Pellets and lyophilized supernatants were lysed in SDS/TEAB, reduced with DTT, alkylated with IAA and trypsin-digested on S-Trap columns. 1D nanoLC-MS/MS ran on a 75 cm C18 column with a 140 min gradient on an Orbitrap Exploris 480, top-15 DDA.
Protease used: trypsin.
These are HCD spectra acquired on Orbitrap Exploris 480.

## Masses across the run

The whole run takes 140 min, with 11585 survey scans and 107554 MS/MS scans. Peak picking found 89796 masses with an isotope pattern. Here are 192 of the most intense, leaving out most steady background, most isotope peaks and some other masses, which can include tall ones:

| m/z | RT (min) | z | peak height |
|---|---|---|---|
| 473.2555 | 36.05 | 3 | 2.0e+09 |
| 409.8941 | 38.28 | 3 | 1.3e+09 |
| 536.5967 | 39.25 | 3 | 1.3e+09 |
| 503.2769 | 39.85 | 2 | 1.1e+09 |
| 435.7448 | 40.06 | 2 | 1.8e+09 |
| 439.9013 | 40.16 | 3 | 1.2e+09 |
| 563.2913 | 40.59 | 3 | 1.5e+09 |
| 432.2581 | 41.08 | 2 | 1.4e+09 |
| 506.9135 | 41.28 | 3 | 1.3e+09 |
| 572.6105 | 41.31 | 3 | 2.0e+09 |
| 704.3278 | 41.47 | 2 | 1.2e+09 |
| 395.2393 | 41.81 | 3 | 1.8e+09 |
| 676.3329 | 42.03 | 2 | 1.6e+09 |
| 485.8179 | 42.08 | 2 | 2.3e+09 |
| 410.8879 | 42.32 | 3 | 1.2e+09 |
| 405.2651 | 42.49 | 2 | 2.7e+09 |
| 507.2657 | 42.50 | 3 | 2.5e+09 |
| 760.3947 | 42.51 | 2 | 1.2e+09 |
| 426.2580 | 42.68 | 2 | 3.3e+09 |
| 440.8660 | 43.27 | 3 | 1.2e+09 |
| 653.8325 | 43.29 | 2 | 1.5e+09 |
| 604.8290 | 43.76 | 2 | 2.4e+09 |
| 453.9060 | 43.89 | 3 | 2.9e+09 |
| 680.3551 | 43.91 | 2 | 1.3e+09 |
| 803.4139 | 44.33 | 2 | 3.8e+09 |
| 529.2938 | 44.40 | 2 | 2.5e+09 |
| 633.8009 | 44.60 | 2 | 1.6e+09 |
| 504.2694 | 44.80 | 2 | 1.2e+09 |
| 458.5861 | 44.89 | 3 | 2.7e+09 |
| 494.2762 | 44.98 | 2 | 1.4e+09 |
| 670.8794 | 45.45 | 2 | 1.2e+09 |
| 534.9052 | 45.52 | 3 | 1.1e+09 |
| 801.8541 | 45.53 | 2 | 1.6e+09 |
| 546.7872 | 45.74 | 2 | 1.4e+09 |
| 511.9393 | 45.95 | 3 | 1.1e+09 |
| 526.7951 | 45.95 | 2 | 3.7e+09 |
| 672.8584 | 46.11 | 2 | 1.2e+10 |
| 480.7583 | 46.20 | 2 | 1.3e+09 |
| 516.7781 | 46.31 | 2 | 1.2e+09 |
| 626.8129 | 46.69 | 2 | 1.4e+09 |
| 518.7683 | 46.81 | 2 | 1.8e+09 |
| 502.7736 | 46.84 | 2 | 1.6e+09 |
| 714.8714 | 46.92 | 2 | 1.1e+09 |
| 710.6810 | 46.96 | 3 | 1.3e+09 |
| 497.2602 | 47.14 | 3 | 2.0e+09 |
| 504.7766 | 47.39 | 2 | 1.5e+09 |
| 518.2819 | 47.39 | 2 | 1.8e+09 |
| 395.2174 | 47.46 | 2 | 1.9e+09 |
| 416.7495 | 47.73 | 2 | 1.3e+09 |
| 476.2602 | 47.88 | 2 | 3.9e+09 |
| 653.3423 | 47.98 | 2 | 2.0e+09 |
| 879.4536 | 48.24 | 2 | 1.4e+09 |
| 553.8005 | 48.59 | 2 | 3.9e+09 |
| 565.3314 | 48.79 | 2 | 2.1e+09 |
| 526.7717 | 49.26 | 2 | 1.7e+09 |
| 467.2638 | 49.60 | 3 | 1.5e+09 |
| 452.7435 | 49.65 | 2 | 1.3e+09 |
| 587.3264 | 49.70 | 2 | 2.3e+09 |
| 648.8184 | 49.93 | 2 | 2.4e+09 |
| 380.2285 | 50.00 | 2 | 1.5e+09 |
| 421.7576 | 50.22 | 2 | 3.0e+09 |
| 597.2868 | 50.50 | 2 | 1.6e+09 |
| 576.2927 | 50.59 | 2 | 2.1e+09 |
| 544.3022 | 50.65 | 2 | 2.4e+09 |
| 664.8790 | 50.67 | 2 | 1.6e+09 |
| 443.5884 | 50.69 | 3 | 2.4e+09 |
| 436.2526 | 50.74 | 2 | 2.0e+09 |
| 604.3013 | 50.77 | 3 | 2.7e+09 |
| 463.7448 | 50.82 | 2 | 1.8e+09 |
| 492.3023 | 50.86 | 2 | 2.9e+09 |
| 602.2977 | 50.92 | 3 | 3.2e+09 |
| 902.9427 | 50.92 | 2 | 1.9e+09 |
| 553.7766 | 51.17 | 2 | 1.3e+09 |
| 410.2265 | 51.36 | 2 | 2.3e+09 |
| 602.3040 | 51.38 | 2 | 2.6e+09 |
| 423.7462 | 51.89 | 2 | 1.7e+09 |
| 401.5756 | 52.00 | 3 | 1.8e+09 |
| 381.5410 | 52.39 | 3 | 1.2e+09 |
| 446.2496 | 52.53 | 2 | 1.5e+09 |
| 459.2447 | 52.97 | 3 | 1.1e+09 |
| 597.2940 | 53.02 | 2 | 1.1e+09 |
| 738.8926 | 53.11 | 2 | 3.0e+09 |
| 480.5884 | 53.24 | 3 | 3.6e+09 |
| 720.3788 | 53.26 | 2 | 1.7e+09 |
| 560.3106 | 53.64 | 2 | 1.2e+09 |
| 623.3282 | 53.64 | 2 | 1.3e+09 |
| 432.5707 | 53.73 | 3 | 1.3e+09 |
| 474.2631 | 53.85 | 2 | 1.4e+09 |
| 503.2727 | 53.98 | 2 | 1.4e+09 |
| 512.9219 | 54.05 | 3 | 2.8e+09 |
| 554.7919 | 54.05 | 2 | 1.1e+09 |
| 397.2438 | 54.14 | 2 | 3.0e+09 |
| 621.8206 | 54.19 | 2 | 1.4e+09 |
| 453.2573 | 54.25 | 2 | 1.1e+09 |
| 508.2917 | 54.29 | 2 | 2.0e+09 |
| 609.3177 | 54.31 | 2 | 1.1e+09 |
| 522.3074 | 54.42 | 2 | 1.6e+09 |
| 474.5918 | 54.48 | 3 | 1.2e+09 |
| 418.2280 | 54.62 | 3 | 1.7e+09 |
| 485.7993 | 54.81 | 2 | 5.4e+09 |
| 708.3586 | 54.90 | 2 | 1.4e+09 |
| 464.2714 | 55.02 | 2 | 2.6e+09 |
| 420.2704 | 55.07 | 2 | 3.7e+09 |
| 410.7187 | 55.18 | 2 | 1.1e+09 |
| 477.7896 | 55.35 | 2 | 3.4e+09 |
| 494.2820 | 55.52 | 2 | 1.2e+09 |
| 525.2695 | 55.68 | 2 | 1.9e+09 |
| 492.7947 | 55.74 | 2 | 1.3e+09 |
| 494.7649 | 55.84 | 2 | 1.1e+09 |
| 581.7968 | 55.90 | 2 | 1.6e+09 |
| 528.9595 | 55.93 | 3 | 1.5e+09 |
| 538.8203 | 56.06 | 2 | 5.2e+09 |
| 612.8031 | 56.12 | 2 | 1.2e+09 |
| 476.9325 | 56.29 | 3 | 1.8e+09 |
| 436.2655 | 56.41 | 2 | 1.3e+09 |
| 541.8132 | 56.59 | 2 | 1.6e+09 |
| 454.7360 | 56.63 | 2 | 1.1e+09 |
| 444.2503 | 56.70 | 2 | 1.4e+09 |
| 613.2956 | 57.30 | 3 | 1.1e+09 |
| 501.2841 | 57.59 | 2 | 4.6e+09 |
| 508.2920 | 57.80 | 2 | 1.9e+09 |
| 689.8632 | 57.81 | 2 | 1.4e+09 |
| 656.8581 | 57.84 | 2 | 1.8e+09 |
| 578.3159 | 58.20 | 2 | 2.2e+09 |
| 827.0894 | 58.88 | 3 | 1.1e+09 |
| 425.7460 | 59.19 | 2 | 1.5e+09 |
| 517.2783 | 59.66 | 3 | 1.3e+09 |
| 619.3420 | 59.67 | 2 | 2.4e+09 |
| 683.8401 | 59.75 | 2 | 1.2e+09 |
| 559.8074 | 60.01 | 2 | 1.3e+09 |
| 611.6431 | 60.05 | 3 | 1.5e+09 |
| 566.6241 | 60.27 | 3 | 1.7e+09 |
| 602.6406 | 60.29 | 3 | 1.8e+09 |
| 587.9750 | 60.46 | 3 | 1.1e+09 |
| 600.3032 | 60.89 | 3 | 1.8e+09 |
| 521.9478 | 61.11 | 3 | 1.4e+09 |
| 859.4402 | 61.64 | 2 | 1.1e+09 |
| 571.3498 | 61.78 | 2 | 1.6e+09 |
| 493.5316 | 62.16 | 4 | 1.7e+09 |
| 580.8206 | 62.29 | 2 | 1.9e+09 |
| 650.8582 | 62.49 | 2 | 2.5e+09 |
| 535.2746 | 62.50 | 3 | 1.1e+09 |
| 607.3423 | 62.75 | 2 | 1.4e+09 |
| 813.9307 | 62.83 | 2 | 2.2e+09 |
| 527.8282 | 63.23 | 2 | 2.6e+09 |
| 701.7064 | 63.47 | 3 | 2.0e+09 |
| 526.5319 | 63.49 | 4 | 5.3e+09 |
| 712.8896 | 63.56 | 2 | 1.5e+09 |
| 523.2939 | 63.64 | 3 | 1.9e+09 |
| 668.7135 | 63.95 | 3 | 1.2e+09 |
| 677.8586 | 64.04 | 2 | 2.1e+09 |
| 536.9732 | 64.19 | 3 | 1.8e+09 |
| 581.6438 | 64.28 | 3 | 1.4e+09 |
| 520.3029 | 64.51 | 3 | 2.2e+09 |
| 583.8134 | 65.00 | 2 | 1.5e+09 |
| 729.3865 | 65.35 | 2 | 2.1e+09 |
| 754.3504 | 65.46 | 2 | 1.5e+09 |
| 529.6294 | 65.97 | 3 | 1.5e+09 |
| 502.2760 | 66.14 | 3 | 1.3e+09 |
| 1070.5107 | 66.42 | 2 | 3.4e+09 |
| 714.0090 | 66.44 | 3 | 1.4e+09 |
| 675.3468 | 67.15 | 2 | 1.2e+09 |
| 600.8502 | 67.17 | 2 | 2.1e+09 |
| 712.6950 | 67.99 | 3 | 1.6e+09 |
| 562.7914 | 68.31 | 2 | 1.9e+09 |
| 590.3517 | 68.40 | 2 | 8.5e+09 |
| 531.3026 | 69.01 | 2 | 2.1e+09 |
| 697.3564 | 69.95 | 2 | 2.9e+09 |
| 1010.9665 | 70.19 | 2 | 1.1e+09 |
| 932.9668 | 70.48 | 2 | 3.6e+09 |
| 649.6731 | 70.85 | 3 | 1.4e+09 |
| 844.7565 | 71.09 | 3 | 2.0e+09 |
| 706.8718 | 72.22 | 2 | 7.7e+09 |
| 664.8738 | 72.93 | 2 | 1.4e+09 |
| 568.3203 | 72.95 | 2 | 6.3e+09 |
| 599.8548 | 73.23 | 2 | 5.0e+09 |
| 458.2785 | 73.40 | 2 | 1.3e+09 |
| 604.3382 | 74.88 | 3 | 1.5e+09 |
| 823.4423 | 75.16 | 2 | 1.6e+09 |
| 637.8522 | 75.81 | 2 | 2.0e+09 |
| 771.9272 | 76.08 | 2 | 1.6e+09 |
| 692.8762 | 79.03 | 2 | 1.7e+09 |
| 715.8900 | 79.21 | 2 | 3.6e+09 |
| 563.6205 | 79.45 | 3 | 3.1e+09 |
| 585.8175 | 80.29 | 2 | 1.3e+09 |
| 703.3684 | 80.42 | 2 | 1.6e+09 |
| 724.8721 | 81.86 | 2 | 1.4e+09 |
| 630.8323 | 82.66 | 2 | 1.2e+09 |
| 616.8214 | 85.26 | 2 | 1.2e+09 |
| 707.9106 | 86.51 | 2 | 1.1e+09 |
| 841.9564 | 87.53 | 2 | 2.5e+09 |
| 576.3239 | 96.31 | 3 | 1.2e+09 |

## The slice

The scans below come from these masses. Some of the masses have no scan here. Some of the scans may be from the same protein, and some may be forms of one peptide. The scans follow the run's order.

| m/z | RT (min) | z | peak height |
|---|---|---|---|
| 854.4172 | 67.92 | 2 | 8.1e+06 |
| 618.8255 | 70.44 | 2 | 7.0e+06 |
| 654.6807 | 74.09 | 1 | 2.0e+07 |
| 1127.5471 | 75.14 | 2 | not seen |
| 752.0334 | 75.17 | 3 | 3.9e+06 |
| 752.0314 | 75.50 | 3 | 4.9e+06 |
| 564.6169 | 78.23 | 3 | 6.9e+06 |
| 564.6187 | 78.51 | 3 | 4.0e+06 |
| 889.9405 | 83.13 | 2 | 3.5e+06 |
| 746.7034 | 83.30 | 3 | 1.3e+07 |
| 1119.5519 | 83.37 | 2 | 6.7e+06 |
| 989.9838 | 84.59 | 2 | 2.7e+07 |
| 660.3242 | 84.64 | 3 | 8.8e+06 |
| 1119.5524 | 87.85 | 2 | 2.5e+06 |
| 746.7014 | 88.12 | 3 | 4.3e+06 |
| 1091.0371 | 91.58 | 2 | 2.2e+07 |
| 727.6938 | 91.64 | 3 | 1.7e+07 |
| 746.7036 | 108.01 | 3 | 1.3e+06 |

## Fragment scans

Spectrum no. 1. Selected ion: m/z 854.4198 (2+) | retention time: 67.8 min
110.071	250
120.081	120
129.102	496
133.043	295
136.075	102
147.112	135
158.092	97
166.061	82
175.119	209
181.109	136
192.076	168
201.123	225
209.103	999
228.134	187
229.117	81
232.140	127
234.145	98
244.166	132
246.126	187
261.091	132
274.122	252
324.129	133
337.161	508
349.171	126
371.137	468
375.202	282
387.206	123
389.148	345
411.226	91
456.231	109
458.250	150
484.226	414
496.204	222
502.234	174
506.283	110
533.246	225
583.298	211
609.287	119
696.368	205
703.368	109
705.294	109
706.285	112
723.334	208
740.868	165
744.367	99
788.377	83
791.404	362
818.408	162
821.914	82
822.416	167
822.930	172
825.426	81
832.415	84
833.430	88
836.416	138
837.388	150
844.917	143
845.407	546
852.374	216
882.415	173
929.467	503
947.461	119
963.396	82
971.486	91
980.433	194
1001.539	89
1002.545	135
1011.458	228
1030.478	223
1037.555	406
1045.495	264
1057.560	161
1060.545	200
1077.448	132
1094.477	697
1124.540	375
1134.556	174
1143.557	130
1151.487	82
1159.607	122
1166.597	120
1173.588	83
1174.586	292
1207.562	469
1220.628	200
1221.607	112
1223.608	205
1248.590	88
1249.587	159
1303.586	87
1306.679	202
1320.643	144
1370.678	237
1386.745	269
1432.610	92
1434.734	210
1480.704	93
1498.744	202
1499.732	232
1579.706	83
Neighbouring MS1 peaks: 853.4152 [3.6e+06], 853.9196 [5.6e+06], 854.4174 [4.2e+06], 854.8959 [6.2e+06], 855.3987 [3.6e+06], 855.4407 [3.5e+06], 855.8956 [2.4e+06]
Proposed peptide: AHQFVLEADQVM(ox)FR with an M+1 precursor (prob. 99%)
From: DUF4251 domain-containing protein (DWX27_19360, A0A415A0K7, Bacteroides intestinalis)
Labelled peaks: 175.119 (y1+ +R); 882.415 (y7+); 1011.458 (y8+ +E); 1124.540 (y9+ +L); 1223.608 (y10+ +V); 1370.678 (y11+ +F); 1498.744 (y12+ +Q); 818.408 (y13++ +H); 209.103 (b2+ +AH); 337.161 (b3+ +Q); 484.226 (b4+ +F); 583.298 (b5+ +V); 825.426 (b7+ +LE); 158.092 (y1-NH3+); 947.461 (y8-CH4SO+); 1060.545 (y9-CH4SO+); 1159.607 (y10-CH4SO+); 1306.679 (y11-CH4SO+); 1434.734 (y12-CH4SO+); 740.868 (y12-H2O++); 181.109 (a2+); 821.914 (precursor-CH4SO++); 844.917 (precursor-H2O++); 845.407 (precursor-NH3++); 375.202 (int QFV); 110.071 (immonium H); 120.081 (immonium F); 822.416 (precursor-CH4SO++ isotope)

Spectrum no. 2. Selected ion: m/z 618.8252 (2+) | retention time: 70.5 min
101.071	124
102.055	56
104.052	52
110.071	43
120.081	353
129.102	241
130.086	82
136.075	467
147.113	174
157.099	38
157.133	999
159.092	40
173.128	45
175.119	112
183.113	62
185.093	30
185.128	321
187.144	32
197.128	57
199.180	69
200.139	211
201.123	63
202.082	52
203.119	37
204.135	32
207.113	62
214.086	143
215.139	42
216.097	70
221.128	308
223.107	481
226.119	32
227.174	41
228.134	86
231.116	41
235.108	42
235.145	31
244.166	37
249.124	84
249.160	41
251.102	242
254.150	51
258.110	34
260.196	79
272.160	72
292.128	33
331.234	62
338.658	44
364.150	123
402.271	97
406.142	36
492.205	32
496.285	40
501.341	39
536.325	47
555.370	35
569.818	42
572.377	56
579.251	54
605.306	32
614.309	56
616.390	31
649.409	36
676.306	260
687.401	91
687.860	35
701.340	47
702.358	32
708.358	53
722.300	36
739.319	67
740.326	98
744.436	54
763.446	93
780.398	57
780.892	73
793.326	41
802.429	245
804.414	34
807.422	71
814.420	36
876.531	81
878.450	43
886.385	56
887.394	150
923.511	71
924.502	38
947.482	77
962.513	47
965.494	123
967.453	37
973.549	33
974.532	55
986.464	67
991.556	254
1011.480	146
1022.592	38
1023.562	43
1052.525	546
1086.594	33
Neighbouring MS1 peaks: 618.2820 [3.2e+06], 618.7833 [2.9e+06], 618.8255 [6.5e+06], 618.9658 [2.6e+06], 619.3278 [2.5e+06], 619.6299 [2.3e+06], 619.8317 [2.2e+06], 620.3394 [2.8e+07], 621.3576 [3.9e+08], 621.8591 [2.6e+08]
Proposed peptide: AISYDDAVAALK (prob. 99%)
From: DUF4251 domain-containing protein (DWX27_19360, A0A415A0K7, Bacteroides intestinalis)
Labelled peaks: 147.113 (y1+ +K); 260.196 (y2+ +L); 331.234 (y3+ +A); 402.271 (y4+ +A); 501.341 (y5+ +V); 572.377 (y6+ +A); 687.401 (y7+ +D); 802.429 (y8+ +D); 965.494 (y9+ +Y); 1052.525 (y10+ +S); 185.128 (b2+ +AI); 272.160 (b3+ +S); 129.102 (y1-H2O+); 130.086 (y1-NH3+); 947.482 (y9-H2O+); 254.150 (b3-H2O+); 157.133 (a2+); 244.166 (a3+); 136.075 (immonium Y)

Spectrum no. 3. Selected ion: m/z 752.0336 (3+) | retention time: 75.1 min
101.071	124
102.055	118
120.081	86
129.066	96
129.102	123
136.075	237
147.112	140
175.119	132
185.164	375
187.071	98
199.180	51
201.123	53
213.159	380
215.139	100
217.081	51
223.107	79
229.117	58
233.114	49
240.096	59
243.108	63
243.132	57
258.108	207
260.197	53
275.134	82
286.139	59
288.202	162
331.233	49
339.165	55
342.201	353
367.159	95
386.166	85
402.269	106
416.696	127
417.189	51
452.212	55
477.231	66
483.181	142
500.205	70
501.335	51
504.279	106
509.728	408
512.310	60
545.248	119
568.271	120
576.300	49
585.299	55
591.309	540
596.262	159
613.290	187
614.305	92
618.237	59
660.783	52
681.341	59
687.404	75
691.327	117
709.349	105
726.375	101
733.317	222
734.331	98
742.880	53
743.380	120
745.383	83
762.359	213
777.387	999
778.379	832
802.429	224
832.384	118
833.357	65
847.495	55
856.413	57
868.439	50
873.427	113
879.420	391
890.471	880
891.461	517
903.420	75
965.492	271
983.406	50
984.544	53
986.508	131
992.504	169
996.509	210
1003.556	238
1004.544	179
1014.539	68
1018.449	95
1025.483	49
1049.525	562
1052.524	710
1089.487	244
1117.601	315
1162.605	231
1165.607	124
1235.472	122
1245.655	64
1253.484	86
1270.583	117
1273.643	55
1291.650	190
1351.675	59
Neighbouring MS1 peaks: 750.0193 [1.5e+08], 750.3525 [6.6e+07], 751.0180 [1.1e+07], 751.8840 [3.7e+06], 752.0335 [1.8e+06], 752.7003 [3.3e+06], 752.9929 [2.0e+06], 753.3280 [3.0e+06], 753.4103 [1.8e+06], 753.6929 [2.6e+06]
Compared with scan 2, this peptide measures about 1017.44 Da heavier. The peaks in common include scan 2's y2+, y3+, y4+, y5+, y7+, y8+, y9+ and y10+.
Proposed peptide: M(ox)KAEEQVADAISYDDAVAALK (prob. 99%)
From: DUF4251 domain-containing protein (DWX27_19360, A0A415A0K7, Bacteroides intestinalis)
Labelled peaks: 147.112 (y1+ +K); 260.197 (y2+ +L); 331.233 (y3+ +A); 402.269 (y4+ +A); 501.335 (y5+ +V); 687.404 (y7+ +DA); 802.429 (y8+ +D); 965.492 (y9+ +Y); 1052.524 (y10+ +S); 1165.607 (y11+ +I); 1351.675 (y13+ +DA); 733.317 (b6+); 367.159 (b6++); 832.384 (b7+ +V); 416.696 (b7++); 903.420 (b8+ +A); 452.212 (b8++); 1018.449 (b9+ +D); 509.728 (b9++); 1089.487 (b10+ +A); 545.248 (b10++); 129.102 (y1-H2O+); 1025.483 (b10-CH4SO+); 833.357 (b15-NH3++); 286.139 (int VAD); 101.071 (immonium Q); 102.055 (immonium E); 136.075 (immonium Y)
Likely interfering peptide: AGEQNLLWSSEIR (2+, m/z 751.88): 129.066 (b2+); 175.119 (y1+); 258.108 (b3+); 288.202 (y2+); 386.166 (b4+); 500.205 (b5+); 504.279 (y4+); 591.309 (y5+); 613.290 (b6+); 726.375 (b7+); 777.387 (y6+); 890.471 (y7+); 1003.556 (y8+); 1117.601 (y9+); 1245.655 (y10+)

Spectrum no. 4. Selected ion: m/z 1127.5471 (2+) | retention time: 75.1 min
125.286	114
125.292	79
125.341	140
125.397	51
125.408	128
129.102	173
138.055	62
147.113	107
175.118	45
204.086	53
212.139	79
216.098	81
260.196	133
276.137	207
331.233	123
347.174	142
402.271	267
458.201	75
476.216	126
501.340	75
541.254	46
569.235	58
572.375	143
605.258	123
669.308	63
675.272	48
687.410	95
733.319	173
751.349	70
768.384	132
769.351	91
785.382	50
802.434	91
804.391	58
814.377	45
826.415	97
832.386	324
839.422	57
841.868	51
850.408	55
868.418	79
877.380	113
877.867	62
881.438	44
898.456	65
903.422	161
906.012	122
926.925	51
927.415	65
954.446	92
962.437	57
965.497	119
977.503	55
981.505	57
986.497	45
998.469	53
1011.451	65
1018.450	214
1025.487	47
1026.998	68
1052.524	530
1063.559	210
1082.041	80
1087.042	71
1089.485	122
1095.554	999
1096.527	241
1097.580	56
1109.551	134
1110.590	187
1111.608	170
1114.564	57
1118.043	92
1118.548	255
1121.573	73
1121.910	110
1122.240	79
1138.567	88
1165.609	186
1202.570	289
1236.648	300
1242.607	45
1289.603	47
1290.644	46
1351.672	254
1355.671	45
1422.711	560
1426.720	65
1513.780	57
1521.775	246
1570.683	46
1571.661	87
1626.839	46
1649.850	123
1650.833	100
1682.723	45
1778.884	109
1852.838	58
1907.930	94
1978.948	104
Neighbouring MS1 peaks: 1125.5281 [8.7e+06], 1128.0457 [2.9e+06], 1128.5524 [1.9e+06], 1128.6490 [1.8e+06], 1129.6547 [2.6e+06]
The same neutral mass as scan 3, in a different charge state and at about the same time. Recurring here: that scan's y4+, y5+, y7+, y8+, y9+, y10+, y11+ and y13+.
Proposed peptide: M(ox)KAEEQVADAISYDDAVAALK (prob. 99%)
From: DUF4251 domain-containing protein (DWX27_19360, A0A415A0K7, Bacteroides intestinalis)
Labelled peaks: 147.113 (y1+ +K); 260.196 (y2+ +L); 331.233 (y3+ +A); 402.271 (y4+ +A); 501.340 (y5+ +V); 572.375 (y6+ +A); 687.410 (y7+ +D); 802.434 (y8+ +D); 965.497 (y9+ +Y); 1052.524 (y10+ +S); 1165.609 (y11+ +I); 1236.648 (y12+ +A); 1351.672 (y13+ +D); 1422.711 (y14+ +A); 1521.775 (y15+ +V); 1649.850 (y16+ +Q); 1778.884 (y17+ +E); 1907.930 (y18+ +E); 1978.948 (y19+ +A); 276.137 (b2+ +M(ox)K); 347.174 (b3+ +A); 476.216 (b4+ +E); 605.258 (b5+ +E); 733.319 (b6+ +Q); 832.386 (b7+ +V); 903.422 (b8+ +A); 1018.450 (b9+ +D); 1089.485 (b10+ +A); 1202.570 (b11+ +I); 1289.603 (b12+ +S); 1682.723 (b15+ +YDD); 841.868 (b15++); 877.380 (b16++ +A); 1852.838 (b17+ +V); 926.925 (b17++); 962.437 (b18++ +A); 129.102 (y1-H2O+); 881.438 (y17-NH3++); 212.139 (b2-CH4SO+); 458.201 (b4-H2O+); 768.384 (b7-CH4SO+); 814.377 (b7-H2O+); 839.422 (b8-CH4SO+); 954.446 (b9-CH4SO+); 1025.487 (b10-CH4SO+); 1138.567 (b11-CH4SO+); 804.391 (a7+); 1095.554 (precursor-CH4SO++); 1118.548 (precursor-H2O++)

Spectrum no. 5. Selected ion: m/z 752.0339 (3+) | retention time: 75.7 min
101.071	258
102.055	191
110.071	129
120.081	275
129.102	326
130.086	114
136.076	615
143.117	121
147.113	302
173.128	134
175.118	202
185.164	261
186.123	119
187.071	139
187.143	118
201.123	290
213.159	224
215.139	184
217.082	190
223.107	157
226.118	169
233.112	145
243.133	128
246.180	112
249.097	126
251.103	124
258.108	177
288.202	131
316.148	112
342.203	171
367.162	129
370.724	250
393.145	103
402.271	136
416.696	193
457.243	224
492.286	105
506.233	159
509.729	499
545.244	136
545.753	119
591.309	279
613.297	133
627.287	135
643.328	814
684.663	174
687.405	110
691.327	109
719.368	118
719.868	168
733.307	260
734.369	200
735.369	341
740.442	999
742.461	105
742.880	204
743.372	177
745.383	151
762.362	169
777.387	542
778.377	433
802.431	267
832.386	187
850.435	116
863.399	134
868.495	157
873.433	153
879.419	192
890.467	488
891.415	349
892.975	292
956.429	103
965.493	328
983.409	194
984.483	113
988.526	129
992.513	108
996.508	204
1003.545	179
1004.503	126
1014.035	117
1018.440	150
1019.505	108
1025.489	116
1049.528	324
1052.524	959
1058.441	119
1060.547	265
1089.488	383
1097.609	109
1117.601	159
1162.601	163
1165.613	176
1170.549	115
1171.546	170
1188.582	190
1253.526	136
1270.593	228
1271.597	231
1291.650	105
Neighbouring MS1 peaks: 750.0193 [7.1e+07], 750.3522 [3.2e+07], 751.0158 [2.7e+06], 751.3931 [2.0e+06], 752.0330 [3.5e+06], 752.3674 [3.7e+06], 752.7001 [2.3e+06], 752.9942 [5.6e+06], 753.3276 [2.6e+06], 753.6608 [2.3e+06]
Same neutral mass as scan 4, in a different charge state. Recurring here: scan 4's b10+, y1+, y4+, y7+, y8+, y9+, y10+ and y11+.
Proposed peptide: M(ox)KAEEQVADAISYDDAVAALK (prob. 99%)
From: DUF4251 domain-containing protein (DWX27_19360, A0A415A0K7, Bacteroides intestinalis)
Labelled peaks: 147.113 (y1+ +K); 402.271 (y4+ +AAL); 687.405 (y7+ +DAV); 802.431 (y8+ +D); 965.493 (y9+ +Y); 1052.524 (y10+ +S); 1165.613 (y11+ +I); 367.162 (b6++); 832.386 (b7+ +V); 416.696 (b7++); 509.729 (b9++ +AD); 1089.488 (b10+ +A); 545.244 (b10++); 129.102 (y1-H2O+); 130.086 (y1-NH3+); 1025.489 (b10-CH4SO+); 1271.597 (b12-H2O+); 258.108 (int ADA); 101.071 (immonium Q); 102.055 (immonium E); 136.076 (immonium Y)
Likely interfering peptide: LVELGLTPNADAYK (2+, m/z 752.41): 213.159 (b2+); 342.203 (b3+); 778.377 (y7+); 879.419 (y8+); 1049.528 (y10+); 1291.650 (y12+)

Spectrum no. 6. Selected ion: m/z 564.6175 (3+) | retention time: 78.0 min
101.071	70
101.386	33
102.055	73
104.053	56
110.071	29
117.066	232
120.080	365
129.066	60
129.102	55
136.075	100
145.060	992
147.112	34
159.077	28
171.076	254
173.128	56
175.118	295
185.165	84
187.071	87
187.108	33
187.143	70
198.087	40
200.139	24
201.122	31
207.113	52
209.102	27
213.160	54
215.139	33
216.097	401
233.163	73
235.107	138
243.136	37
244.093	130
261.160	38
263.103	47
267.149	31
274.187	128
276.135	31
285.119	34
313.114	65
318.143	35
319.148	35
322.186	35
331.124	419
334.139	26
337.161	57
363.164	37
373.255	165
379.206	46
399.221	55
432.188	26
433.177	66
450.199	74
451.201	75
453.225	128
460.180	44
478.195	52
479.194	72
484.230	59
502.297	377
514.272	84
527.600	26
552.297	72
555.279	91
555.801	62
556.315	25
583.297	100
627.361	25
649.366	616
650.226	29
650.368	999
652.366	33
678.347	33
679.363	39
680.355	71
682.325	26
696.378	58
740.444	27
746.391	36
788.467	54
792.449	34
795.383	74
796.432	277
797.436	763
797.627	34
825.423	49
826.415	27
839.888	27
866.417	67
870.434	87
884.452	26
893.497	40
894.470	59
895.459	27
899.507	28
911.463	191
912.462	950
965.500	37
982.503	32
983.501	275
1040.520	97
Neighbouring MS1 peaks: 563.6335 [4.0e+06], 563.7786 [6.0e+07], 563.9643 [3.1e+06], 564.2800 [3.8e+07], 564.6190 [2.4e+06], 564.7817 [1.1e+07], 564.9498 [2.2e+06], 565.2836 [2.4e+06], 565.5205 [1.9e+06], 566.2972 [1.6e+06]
Proposed peptide: AHQFVLEADQVMFR with an M+1 precursor (prob. 90%)
From: DUF4251 domain-containing protein (DWX27_19360, A0A415A0K7, Bacteroides intestinalis)
Labelled peaks: 175.118 (y1+ +R); 322.186 (y2+ +F); 453.225 (y3+ +M); 552.297 (y4+ +V); 680.355 (y5+ +Q); 795.383 (y6+ +D); 866.417 (y7+ +A); 209.102 (b2+ +AH); 337.161 (b3+ +Q); 484.230 (b4+ +F); 583.297 (b5+ +V); 696.378 (b6+ +L); 825.423 (b7+ +E); 319.148 (b3-H2O+); 679.363 (b6-NH3+); 101.071 (immonium Q); 102.055 (immonium E); 104.053 (immonium M); 110.071 (immonium H); 120.080 (immonium F)

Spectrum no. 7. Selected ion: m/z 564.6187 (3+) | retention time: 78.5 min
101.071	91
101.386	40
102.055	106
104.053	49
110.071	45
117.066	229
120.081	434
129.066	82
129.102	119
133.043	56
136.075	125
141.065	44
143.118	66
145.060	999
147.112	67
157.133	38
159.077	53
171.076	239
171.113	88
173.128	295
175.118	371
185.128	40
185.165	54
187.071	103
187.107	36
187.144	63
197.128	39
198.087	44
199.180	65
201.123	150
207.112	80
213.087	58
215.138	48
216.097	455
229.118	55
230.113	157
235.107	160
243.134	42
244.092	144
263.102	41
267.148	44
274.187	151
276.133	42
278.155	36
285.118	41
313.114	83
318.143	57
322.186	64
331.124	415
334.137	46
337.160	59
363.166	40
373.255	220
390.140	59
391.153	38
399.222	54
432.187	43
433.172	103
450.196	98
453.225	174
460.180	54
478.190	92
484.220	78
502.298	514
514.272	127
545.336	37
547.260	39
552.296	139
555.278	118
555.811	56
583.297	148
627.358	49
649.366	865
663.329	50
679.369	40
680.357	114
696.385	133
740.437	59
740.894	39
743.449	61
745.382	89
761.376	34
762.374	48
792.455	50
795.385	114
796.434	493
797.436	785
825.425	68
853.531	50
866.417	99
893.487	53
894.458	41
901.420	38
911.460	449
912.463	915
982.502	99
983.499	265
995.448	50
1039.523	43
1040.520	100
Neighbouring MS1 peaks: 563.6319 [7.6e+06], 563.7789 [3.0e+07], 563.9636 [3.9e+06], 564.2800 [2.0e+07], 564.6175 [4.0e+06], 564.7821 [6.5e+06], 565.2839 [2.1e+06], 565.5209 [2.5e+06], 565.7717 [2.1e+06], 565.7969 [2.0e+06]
Proposed peptide: AHQFVLEADQVMFR with an M+1 precursor (prob. 99%)
From: DUF4251 domain-containing protein (DWX27_19360, A0A415A0K7, Bacteroides intestinalis)
Labelled peaks: 175.118 (y1+ +R); 322.186 (y2+ +F); 453.225 (y3+ +M); 552.296 (y4+ +V); 680.357 (y5+ +Q); 795.385 (y6+ +D); 866.417 (y7+ +A); 995.448 (y8+ +E); 337.160 (b3+ +AHQ); 583.297 (b5+ +FV); 696.385 (b6+ +L); 825.425 (b7+ +E); 663.329 (y5-NH3+); 101.071 (immonium Q); 102.055 (immonium E); 104.053 (immonium M); 110.071 (immonium H); 120.081 (immonium F)

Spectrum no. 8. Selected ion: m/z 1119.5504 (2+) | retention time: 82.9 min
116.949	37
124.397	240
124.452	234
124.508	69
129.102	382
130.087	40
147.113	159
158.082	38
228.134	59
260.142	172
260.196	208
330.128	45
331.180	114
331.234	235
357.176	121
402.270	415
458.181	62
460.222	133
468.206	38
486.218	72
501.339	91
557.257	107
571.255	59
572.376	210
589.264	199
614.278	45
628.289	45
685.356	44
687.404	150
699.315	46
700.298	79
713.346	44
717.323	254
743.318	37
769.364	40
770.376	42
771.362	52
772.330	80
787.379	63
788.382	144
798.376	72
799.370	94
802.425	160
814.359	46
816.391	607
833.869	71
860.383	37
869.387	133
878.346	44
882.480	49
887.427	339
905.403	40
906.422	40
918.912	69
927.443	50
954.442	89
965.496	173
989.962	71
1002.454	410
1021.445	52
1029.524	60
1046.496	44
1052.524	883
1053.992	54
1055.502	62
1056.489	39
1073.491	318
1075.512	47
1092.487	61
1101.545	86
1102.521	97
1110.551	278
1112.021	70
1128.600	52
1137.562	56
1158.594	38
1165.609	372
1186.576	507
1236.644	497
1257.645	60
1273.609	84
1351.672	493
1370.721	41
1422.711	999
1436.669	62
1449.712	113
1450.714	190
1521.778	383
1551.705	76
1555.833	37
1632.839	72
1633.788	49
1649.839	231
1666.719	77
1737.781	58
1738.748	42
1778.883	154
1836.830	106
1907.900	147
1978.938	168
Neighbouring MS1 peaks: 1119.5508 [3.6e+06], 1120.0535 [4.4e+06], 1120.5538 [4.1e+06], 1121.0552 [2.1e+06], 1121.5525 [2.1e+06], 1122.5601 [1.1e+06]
Relative to scan 3, the neutral mass is about 15.99 Da lighter. Shared peaks include that scan's y4+, y5+, y7+, y8+, y9+, y10+, y11+ and y13+. Moved by the same mass: scan 3's b6+ to 717.323, b7+ to 816.391, b8+ to 887.427, b9+ to 1002.454, b10+ to 1073.491.
Proposed peptide: MKAEEQVADAISYDDAVAALK (prob. 99%)
From: DUF4251 domain-containing protein (DWX27_19360, A0A415A0K7, Bacteroides intestinalis)
Labelled peaks: 147.113 (y1+ +K); 260.196 (y2+ +L); 331.234 (y3+ +A); 402.270 (y4+ +A); 501.339 (y5+ +V); 572.376 (y6+ +A); 687.404 (y7+ +D); 802.425 (y8+ +D); 965.496 (y9+ +Y); 1052.524 (y10+ +S); 1165.609 (y11+ +I); 1236.644 (y12+ +A); 1351.672 (y13+ +D); 1422.711 (y14+ +A); 1521.778 (y15+ +V); 1649.839 (y16+ +Q); 1778.883 (y17+ +E); 260.142 (b2+ +MK); 331.180 (b3+ +A); 460.222 (b4+ +E); 589.264 (b5+ +E); 717.323 (b6+ +Q); 816.391 (b7+ +V); 887.427 (b8+ +A); 1002.454 (b9+ +D); 1073.491 (b10+ +A); 1186.576 (b11+ +I); 1273.609 (b12+ +S); 1436.669 (b13+ +Y); 1551.705 (b14+ +D); 1666.719 (b15+ +D); 833.869 (b15++); 869.387 (b16++ +A); 1836.830 (b17+ +V); 918.912 (b17++); 954.442 (b18++ +A); 989.962 (b19++ +A); 1046.496 (b20++ +L); 129.102 (y1-H2O+); 130.087 (y1-NH3+); 571.255 (b5-H2O+); 699.315 (b6-H2O+); 700.298 (b6-NH3+); 798.376 (b7-H2O+); 799.370 (b7-NH3+); 860.383 (b16-H2O++); 1110.551 (precursor-H2O++); 228.134 (int QV); 330.128 (int AEE); 357.176 (int EQV); 486.218 (int EEQV)

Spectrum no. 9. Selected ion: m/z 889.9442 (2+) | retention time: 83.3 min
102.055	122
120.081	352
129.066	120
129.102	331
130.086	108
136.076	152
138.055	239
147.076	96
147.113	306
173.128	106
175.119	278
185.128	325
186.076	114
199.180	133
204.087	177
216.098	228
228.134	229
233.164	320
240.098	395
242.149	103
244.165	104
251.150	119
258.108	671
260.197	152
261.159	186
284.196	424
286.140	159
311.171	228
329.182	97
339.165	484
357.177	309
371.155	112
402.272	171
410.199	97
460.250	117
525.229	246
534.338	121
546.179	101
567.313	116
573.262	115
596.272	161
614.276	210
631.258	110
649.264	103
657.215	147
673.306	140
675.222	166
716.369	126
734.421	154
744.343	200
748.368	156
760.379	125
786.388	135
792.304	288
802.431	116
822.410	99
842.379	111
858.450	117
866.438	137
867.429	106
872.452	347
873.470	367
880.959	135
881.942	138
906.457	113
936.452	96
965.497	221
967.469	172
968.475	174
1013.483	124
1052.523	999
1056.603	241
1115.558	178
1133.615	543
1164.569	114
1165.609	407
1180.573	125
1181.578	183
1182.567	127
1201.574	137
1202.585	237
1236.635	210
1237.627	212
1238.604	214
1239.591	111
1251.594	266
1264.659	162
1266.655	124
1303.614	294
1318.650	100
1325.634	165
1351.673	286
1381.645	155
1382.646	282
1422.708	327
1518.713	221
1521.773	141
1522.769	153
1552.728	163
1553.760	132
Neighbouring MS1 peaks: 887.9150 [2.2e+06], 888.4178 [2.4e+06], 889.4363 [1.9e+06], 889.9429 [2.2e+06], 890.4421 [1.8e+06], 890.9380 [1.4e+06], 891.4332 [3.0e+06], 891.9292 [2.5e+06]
Compared with scan 8, the neutral mass is about 459.21 Da lighter. Shared peaks include scan 8's y8+, y9+, y10+, y11+, y12+, y13+, y14+ and y15+. Shifted by that mass: scan 8's b6+ to 258.108 (b2+ here), b7+ to 357.177 (b3+ here), b10+ to 614.276 (b6+ here).
Proposed peptide: EQVADAISYDDAVAALK (prob. 99%)
From: DUF4251 domain-containing protein (DWX27_19360, A0A415A0K7, Bacteroides intestinalis)
Labelled peaks: 147.113 (y1+ +K); 260.197 (y2+ +L); 402.272 (y4+ +AA); 802.431 (y8+); 965.497 (y9+ +Y); 1052.523 (y10+ +S); 1165.609 (y11+ +I); 1236.635 (y12+ +A); 1351.673 (y13+ +D); 1422.708 (y14+ +A); 1521.773 (y15+ +V); 258.108 (b2+ +EQ); 357.177 (b3+ +V); 614.276 (b6+ +ADA); 129.102 (y1-H2O+); 130.086 (y1-NH3+); 240.098 (b2-H2O+); 339.165 (b3-H2O+); 410.199 (b4-H2O+); 525.229 (b5-H2O+); 596.272 (b6-H2O+); 102.055 (a1+); 329.182 (a3+); 242.149 (int AVA); 286.140 (int VAD); 136.076 (immonium Y); 1522.769 (y15+ isotope)

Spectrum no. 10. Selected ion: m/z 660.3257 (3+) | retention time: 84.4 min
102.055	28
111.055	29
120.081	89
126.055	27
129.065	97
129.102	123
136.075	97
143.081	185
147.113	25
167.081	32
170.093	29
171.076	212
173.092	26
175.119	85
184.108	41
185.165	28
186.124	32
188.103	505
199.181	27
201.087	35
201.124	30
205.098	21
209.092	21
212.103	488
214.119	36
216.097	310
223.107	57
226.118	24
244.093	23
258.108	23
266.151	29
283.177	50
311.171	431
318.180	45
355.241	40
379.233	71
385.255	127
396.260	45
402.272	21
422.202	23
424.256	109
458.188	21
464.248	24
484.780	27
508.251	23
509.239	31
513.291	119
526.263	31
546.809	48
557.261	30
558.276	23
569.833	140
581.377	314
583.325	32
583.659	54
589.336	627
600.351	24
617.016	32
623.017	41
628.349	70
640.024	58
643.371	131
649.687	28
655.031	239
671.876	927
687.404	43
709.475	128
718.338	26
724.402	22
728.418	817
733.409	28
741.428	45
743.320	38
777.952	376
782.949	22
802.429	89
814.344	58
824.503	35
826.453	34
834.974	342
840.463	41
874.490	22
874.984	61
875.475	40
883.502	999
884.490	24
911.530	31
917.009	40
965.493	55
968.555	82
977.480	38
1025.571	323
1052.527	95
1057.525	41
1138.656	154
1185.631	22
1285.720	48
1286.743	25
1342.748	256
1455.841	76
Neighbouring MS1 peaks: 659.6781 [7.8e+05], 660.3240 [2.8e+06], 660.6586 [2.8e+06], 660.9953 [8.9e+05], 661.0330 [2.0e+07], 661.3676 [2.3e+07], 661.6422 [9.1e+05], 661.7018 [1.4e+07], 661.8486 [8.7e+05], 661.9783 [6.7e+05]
Relative to scan 9, the neutral mass is about 200.08 Da heavier. The peaks in common include that scan's y1+, y4+, y8+, y9+ and y10+. Moved by the same mass: that scan's b2+ to 458.188 (b4+ here), b3+ to 557.261 (b5+ here).
Proposed peptide: AEEQVADAISYDDAVAALK (prob. 90%)
From: DUF4251 domain-containing protein (DWX27_19360, A0A415A0K7, Bacteroides intestinalis)
Labelled peaks: 147.113 (y1+ +K); 402.272 (y4+ +AAL); 687.404 (y7+ +DAV); 802.429 (y8+ +D); 965.493 (y9+ +Y); 1052.527 (y10+ +S); 201.087 (b2+ +AE); 458.188 (b4+ +EQ); 557.261 (b5+ +V); 743.320 (b7+ +AD); 129.102 (y1-H2O+); 173.092 (a2+); 102.055 (immonium E); 136.075 (immonium Y)
Likely interfering peptide: NTPNVIGFLGGSDKPVPLR (3+, m/z 661.03): 175.119 (y1+); 216.097 (b2+); 385.255 (y3+); 526.263 (b5+); 581.377 (y5+); 709.475 (y6+); 824.503 (y7+); 911.530 (y8+); 968.555 (y9+); 1025.571 (y10+); 1138.656 (y11+); 1285.720 (y12+); 1342.748 (y13+); 1455.841 (y14+)

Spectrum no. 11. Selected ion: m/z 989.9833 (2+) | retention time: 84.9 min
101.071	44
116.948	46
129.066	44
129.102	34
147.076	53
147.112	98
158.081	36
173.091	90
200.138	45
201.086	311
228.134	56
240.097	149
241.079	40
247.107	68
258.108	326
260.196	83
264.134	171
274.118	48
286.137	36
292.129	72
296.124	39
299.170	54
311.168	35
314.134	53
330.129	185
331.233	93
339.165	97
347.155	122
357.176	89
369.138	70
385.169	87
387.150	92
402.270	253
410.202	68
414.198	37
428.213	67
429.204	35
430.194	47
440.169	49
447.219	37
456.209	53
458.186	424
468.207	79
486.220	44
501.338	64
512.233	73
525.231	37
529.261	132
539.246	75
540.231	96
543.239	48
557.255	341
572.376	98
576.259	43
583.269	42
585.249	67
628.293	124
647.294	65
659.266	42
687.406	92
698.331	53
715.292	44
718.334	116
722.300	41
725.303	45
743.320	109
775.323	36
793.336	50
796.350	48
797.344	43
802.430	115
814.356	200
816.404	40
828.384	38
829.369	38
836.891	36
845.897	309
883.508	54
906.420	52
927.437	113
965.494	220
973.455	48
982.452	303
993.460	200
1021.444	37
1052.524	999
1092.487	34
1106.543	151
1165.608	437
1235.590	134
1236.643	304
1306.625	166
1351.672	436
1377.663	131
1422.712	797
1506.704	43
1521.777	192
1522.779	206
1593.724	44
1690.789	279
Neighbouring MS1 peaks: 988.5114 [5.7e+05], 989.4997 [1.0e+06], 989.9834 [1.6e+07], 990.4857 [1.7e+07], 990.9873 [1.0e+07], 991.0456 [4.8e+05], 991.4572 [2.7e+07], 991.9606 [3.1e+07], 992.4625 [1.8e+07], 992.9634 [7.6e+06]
The same neutral mass as scan 10, in a different charge state and at about the same time. Recurring here: that scan's b5+, b7+, y1+, y4+, y7+, y8+, y9+ and y10+.
Proposed peptide: AEEQVADAISYDDAVAALK (prob. 99%)
From: DUF4251 domain-containing protein (DWX27_19360, A0A415A0K7, Bacteroides intestinalis)
Labelled peaks: 147.112 (y1+ +K); 260.196 (y2+ +L); 331.233 (y3+ +A); 402.270 (y4+ +A); 501.338 (y5+ +V); 572.376 (y6+ +A); 687.406 (y7+ +D); 802.430 (y8+ +D); 965.494 (y9+ +Y); 1052.524 (y10+ +S); 1165.608 (y11+ +I); 1236.643 (y12+ +A); 1351.672 (y13+ +D); 1422.712 (y14+ +A); 1521.777 (y15+ +V); 201.086 (b2+ +AE); 330.129 (b3+ +E); 458.186 (b4+ +Q); 557.255 (b5+ +V); 628.293 (b6+ +A); 743.320 (b7+ +D); 814.356 (b8+ +A); 927.437 (b9+ +I); 129.102 (y1-H2O+); 539.246 (b5-H2O+); 540.231 (b5-NH3+); 725.303 (b7-H2O+); 796.350 (b8-H2O+); 173.091 (a2+); 430.194 (a4+); 529.261 (a5+); 200.138 (int QV-CO); 228.134 (int QV); 240.097 (int EQ-H2O); 258.108 (int EQ); 286.137 (int VAD); 299.170 (int QVA); 339.165 (int EQV-H2O); 357.176 (int EQV); 369.138 (int EEQ-H2O); 387.150 (int EEQ); 414.198 (int QVAD); 428.213 (int EQVA); 486.220 (int EEQV); 101.071 (immonium Q); 1522.779 (y15+ isotope)

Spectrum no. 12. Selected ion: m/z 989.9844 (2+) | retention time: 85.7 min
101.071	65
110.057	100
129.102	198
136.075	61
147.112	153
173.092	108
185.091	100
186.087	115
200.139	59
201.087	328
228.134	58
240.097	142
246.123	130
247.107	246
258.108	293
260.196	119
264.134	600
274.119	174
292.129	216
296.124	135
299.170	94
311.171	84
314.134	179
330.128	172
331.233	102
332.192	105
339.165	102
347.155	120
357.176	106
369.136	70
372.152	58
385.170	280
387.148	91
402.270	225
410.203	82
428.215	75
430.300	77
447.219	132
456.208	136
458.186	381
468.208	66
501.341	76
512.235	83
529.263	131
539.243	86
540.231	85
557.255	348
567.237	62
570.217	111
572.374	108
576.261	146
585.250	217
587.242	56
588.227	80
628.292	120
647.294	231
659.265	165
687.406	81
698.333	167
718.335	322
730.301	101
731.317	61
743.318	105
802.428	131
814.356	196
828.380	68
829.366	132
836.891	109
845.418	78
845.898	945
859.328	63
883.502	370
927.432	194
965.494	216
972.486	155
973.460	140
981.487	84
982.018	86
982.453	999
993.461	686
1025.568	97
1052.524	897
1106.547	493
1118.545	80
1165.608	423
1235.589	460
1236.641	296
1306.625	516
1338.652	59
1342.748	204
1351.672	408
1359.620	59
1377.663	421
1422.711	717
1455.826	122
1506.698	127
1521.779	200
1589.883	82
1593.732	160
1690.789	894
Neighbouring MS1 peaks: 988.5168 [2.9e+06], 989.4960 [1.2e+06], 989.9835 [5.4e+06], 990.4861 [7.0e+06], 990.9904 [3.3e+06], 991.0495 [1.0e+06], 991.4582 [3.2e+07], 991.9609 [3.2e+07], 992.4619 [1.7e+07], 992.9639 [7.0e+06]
The same neutral mass as scan 10, at another charge. Shared peaks include that scan's b5+, b7+, y1+, y4+, y7+, y8+, y9+ and y10+.
Proposed peptide: AEEQVADAISYDDAVAALK (prob. 99%)
From: DUF4251 domain-containing protein (DWX27_19360, A0A415A0K7, Bacteroides intestinalis)
Labelled peaks: 147.112 (y1+ +K); 260.196 (y2+ +L); 331.233 (y3+ +A); 402.270 (y4+ +A); 501.341 (y5+ +V); 572.374 (y6+ +A); 687.406 (y7+ +D); 802.428 (y8+ +D); 965.494 (y9+ +Y); 1052.524 (y10+ +S); 1165.608 (y11+ +I); 1236.641 (y12+ +A); 1351.672 (y13+ +D); 1422.711 (y14+ +A); 1521.779 (y15+ +V); 201.087 (b2+ +AE); 330.128 (b3+ +E); 458.186 (b4+ +Q); 557.255 (b5+ +V); 628.292 (b6+ +A); 743.318 (b7+ +D); 814.356 (b8+ +A); 927.432 (b9+ +I); 129.102 (y1-H2O+); 539.243 (b5-H2O+); 540.231 (b5-NH3+); 173.092 (a2+); 529.263 (a5+); 258.108 (int ADA); 299.170 (int QVA); 339.165 (int EQV-H2O); 357.176 (int EQV); 387.148 (int EEQ); 428.215 (int EQVA); 101.071 (immonium Q); 136.075 (immonium Y)

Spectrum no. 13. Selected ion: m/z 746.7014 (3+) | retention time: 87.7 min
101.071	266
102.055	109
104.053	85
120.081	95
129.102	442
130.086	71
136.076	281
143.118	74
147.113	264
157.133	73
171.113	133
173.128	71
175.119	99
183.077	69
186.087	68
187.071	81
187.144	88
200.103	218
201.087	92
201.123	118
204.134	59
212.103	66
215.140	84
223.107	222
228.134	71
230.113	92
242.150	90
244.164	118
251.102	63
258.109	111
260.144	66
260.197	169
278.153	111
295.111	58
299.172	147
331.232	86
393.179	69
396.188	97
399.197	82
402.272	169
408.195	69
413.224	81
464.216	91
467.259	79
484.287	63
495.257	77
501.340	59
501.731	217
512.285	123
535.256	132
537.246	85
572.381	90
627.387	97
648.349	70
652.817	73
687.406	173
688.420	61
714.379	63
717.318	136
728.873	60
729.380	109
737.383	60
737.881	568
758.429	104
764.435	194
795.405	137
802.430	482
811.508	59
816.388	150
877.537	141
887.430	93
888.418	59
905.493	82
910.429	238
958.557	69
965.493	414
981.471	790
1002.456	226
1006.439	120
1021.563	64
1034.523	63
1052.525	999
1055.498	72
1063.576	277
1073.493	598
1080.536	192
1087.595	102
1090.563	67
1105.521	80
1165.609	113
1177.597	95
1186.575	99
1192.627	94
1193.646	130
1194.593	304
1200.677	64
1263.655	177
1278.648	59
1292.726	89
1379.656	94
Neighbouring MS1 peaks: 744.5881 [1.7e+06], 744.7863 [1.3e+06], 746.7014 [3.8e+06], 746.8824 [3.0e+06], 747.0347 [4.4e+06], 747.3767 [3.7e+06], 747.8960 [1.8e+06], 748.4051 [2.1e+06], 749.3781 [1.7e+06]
The same neutral mass as scan 8, at another charge, but 5 min later. The peaks in common include scan 8's y4+, y5+, y6+, y7+, y8+, y9+, y10+ and y11+.
Proposed peptide: MKAEEQVADAISYDDAVAALK (prob. 99%)
From: DUF4251 domain-containing protein (DWX27_19360, A0A415A0K7, Bacteroides intestinalis)
Labelled peaks: 147.113 (y1+ +K); 260.197 (y2+ +L); 331.232 (y3+ +A); 402.272 (y4+ +A); 501.340 (y5+ +V); 572.381 (y6+ +A); 687.406 (y7+ +D); 802.430 (y8+ +D); 965.493 (y9+ +Y); 1052.525 (y10+ +S); 1165.609 (y11+ +I); 260.144 (b2+ +MK); 717.318 (b6+); 816.388 (b7+ +V); 887.430 (b8+ +A); 1002.456 (b9+ +D); 501.731 (b9++); 1073.493 (b10+ +A); 537.246 (b10++); 1186.575 (b11+ +I); 129.102 (y1-H2O+); 130.086 (y1-NH3+); 1034.523 (y10-H2O+); 981.471 (y19-NH3++); 173.128 (int IS-CO); 183.077 (int AE-H2O); 187.071 (int AD); 201.087 (int AE); 201.123 (int IS); 223.107 (int SY-CO); 228.134 (int QV); 230.113 (int EQ-CO); 242.150 (int AVA); 251.102 (int SY); 258.109 (int EQ); 101.071 (immonium Q); 102.055 (immonium E); 104.053 (immonium M); 136.076 (immonium Y)
Likely interfering peptide: IGQNVADFLAADMK (2+, m/z 746.88): 171.113 (b2+); 278.153 (y2+); 299.172 (b3+); 393.179 (y3+); 464.216 (y4+); 512.285 (b5+); 535.256 (y5+); 795.405 (y7+); 910.429 (y8+); 1080.536 (y10+); 1379.656 (y13+)

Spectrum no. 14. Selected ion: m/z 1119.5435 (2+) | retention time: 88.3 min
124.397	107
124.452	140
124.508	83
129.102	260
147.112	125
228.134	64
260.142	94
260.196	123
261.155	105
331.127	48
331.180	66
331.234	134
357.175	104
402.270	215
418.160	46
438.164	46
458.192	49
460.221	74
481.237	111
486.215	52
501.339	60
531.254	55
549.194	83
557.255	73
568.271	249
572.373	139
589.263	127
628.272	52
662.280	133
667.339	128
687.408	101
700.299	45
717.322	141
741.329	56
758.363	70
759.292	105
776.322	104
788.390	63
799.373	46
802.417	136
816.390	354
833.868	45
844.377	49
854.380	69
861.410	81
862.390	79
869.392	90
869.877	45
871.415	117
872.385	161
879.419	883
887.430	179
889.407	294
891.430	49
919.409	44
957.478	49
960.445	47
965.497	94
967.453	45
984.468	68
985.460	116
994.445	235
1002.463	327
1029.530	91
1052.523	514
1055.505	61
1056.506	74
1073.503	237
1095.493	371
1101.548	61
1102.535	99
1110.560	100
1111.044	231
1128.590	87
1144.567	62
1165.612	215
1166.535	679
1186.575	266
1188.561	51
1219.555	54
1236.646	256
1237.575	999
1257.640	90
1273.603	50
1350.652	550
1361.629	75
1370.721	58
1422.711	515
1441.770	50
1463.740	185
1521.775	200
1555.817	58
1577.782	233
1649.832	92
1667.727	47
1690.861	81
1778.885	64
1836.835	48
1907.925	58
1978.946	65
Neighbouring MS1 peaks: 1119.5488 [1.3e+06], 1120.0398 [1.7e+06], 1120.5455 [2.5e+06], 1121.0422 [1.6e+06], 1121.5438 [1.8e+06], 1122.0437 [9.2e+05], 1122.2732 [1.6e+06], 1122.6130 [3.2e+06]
Same neutral mass as scan 13, at another charge. Recurring here: that scan's y3+, y4+, y5+, y6+, y7+, y9+, y10+ and y11+.
Proposed peptide: MKAEEQVADAISYDDAVAALK (prob. 90%)
From: DUF4251 domain-containing protein (DWX27_19360, A0A415A0K7, Bacteroides intestinalis)
Labelled peaks: 147.112 (y1+ +K); 260.196 (y2+ +L); 331.234 (y3+ +A); 402.270 (y4+ +A); 501.339 (y5+ +V); 572.373 (y6+ +A); 687.408 (y7+ +D); 965.497 (y9+ +YD); 1052.523 (y10+ +S); 1165.612 (y11+ +I); 1236.646 (y12+ +A); 1422.711 (y14+ +AD); 1521.775 (y15+ +V); 1649.832 (y16+ +Q); 1778.885 (y17+ +E); 1907.925 (y18+ +E); 1978.946 (y19+ +A); 260.142 (b2+ +MK); 331.180 (b3+ +A); 460.221 (b4+ +E); 589.263 (b5+ +E); 717.322 (b6+ +Q); 816.390 (b7+ +V); 887.430 (b8+ +A); 1002.463 (b9+ +D); 1073.503 (b10+ +A); 1186.575 (b11+ +I); 1273.603 (b12+ +S); 833.868 (b15++ +YDD); 869.392 (b16++ +A); 1836.835 (b17+ +V); 129.102 (y1-H2O+); 667.339 (y13-H2O++); 700.299 (b6-NH3+); 799.373 (b7-NH3+); 788.390 (a7+); 1110.560 (precursor-H2O++); 1111.044 (precursor-NH3++); 357.175 (int EQV)

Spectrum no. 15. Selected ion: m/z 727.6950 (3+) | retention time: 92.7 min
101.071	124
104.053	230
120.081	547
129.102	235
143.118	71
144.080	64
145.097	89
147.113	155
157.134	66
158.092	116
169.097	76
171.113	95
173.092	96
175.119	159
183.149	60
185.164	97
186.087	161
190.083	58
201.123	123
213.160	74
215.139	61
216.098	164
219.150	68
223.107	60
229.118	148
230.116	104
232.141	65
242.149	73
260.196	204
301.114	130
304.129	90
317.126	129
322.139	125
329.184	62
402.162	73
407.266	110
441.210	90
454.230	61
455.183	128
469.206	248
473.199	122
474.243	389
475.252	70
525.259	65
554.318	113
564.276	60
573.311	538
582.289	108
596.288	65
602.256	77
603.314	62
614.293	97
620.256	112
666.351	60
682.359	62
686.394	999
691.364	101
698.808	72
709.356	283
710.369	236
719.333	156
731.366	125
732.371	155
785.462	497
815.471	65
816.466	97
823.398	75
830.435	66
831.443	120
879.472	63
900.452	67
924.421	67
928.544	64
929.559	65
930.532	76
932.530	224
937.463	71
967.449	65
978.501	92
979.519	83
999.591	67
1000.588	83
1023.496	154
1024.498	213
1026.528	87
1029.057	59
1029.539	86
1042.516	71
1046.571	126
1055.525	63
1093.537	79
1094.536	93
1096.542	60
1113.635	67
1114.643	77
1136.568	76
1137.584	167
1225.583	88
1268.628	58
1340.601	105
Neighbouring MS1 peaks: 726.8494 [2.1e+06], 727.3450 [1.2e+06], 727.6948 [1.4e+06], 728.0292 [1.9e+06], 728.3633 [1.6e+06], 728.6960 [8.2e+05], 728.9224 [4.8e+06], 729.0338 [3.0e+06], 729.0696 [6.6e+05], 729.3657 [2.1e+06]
Proposed peptide: N(deam)GQTAFVNSNTNFVLVNQGR (prob. 98%)
From: DUF4251 domain-containing protein (DWX27_19360, A0A415A0K7, Bacteroides intestinalis)
Labelled peaks: 175.119 (y1+ +R); 232.141 (y2+ +G); 474.243 (y4+ +NQ); 573.311 (y5+ +V); 686.394 (y6+ +L); 785.462 (y7+ +V); 932.530 (y8+ +F); 1046.571 (y9+ +N); 301.114 (b3+ +N(deam)GQ); 402.162 (b4+ +T); 473.199 (b5+ +A); 719.333 (b7+ +FV); 158.092 (y1-NH3+); 1029.539 (y9-NH3+); 455.183 (b5-H2O+); 602.256 (b6-H2O+); 101.071 (immonium Q); 120.081 (immonium F)

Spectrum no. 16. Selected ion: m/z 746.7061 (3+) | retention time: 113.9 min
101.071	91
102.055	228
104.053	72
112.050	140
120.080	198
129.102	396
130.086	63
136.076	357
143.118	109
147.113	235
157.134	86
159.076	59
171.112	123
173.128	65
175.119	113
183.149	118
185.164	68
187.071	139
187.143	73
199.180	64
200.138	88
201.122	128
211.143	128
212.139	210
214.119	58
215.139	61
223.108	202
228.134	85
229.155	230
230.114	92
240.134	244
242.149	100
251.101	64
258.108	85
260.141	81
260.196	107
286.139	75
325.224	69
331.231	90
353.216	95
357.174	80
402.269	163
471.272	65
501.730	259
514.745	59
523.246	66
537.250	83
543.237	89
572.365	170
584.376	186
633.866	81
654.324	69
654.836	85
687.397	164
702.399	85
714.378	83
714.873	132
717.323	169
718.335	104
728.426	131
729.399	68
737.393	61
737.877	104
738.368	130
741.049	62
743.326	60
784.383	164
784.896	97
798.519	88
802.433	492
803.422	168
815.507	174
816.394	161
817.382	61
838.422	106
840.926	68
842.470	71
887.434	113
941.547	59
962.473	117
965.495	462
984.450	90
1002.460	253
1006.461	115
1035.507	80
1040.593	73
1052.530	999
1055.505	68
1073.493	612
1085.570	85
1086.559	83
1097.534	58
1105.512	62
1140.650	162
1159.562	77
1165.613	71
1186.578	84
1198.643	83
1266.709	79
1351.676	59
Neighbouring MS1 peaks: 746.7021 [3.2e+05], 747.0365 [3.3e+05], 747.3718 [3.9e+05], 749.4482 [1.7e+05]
Same neutral mass as scan 8, at another charge, but 31 min later. Shared peaks include that scan's y4+, y6+, y7+, y8+, y9+, y10+, y11+ and y13+.
Proposed peptide: MKAEEQVADAISYDDAVAALK (prob. 99%)
From: DUF4251 domain-containing protein (DWX27_19360, A0A415A0K7, Bacteroides intestinalis)
Labelled peaks: 147.113 (y1+ +K); 260.196 (y2+ +L); 331.231 (y3+ +A); 402.269 (y4+ +A); 572.365 (y6+ +AV); 687.397 (y7+ +D); 802.433 (y8+ +D); 965.495 (y9+ +Y); 1052.530 (y10+ +S); 1165.613 (y11+ +I); 1351.676 (y13+ +DA); 260.141 (b2+ +MK); 717.323 (b6+); 816.394 (b7+ +V); 887.434 (b8+ +A); 1002.460 (b9+ +D); 501.730 (b9++); 1073.493 (b10+ +A); 537.250 (b10++); 1186.578 (b11+ +I); 129.102 (y1-H2O+); 130.086 (y1-NH3+); 1035.507 (y10-NH3+); 984.450 (b9-H2O+); 143.118 (int VA-CO); 159.076 (int AD-CO); 171.112 (int VA); 173.128 (int IS-CO); 187.071 (int AD); 200.138 (int KA); 201.122 (int IS); 223.108 (int SY-CO); 228.134 (int QV); 230.114 (int EQ-CO); 242.149 (int AVA); 251.101 (int SY); 258.108 (int EQ); 286.139 (int VAD); 357.174 (int EQV); 101.071 (immonium Q); 102.055 (immonium E); 104.053 (immonium M); 136.076 (immonium Y)

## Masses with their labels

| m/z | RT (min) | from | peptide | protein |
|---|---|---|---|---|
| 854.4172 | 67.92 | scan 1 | AHQFVLEADQVM(ox)FR with an M+1 precursor | DUF4251 domain-containing protein (A0A415A0K7) |
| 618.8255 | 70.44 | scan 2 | AISYDDAVAALK | DUF4251 domain-containing protein (A0A415A0K7) |
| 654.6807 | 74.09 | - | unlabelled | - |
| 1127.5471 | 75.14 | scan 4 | M(ox)KAEEQVADAISYDDAVAALK | DUF4251 domain-containing protein (A0A415A0K7) |
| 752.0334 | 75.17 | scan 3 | M(ox)KAEEQVADAISYDDAVAALK | DUF4251 domain-containing protein (A0A415A0K7) |
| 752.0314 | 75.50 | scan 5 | M(ox)KAEEQVADAISYDDAVAALK | DUF4251 domain-containing protein (A0A415A0K7) |
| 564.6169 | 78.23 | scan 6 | AHQFVLEADQVMFR with an M+1 precursor | DUF4251 domain-containing protein (A0A415A0K7) |
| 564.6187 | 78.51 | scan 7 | AHQFVLEADQVMFR with an M+1 precursor | DUF4251 domain-containing protein (A0A415A0K7) |
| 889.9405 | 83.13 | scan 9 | EQVADAISYDDAVAALK | DUF4251 domain-containing protein (A0A415A0K7) |
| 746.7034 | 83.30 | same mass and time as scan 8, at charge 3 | MKAEEQVADAISYDDAVAALK | DUF4251 domain-containing protein (A0A415A0K7) |
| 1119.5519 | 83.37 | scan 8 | MKAEEQVADAISYDDAVAALK | DUF4251 domain-containing protein (A0A415A0K7) |
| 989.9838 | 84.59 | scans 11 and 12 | AEEQVADAISYDDAVAALK | DUF4251 domain-containing protein (A0A415A0K7) |
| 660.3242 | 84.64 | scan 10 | AEEQVADAISYDDAVAALK | DUF4251 domain-containing protein (A0A415A0K7) |
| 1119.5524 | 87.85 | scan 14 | MKAEEQVADAISYDDAVAALK | DUF4251 domain-containing protein (A0A415A0K7) |
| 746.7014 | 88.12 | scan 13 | MKAEEQVADAISYDDAVAALK | DUF4251 domain-containing protein (A0A415A0K7) |
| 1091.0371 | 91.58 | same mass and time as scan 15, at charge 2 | N(deam)GQTAFVNSNTNFVLVNQGR | DUF4251 domain-containing protein (A0A415A0K7) |
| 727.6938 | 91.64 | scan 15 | N(deam)GQTAFVNSNTNFVLVNQGR | DUF4251 domain-containing protein (A0A415A0K7) |
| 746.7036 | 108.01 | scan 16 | MKAEEQVADAISYDDAVAALK | DUF4251 domain-containing protein (A0A415A0K7) |

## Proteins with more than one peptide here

- Scans 1, 2, 3, 4, 5, 6, 7, 8, 9, 10, 11, 12, 13, 14, 15 and 16: 6 peptides of DUF4251 domain-containing protein (DWX27_19360, A0A415A0K7, Bacteroides intestinalis). These scans cover residues 44-98 of its 196 residues.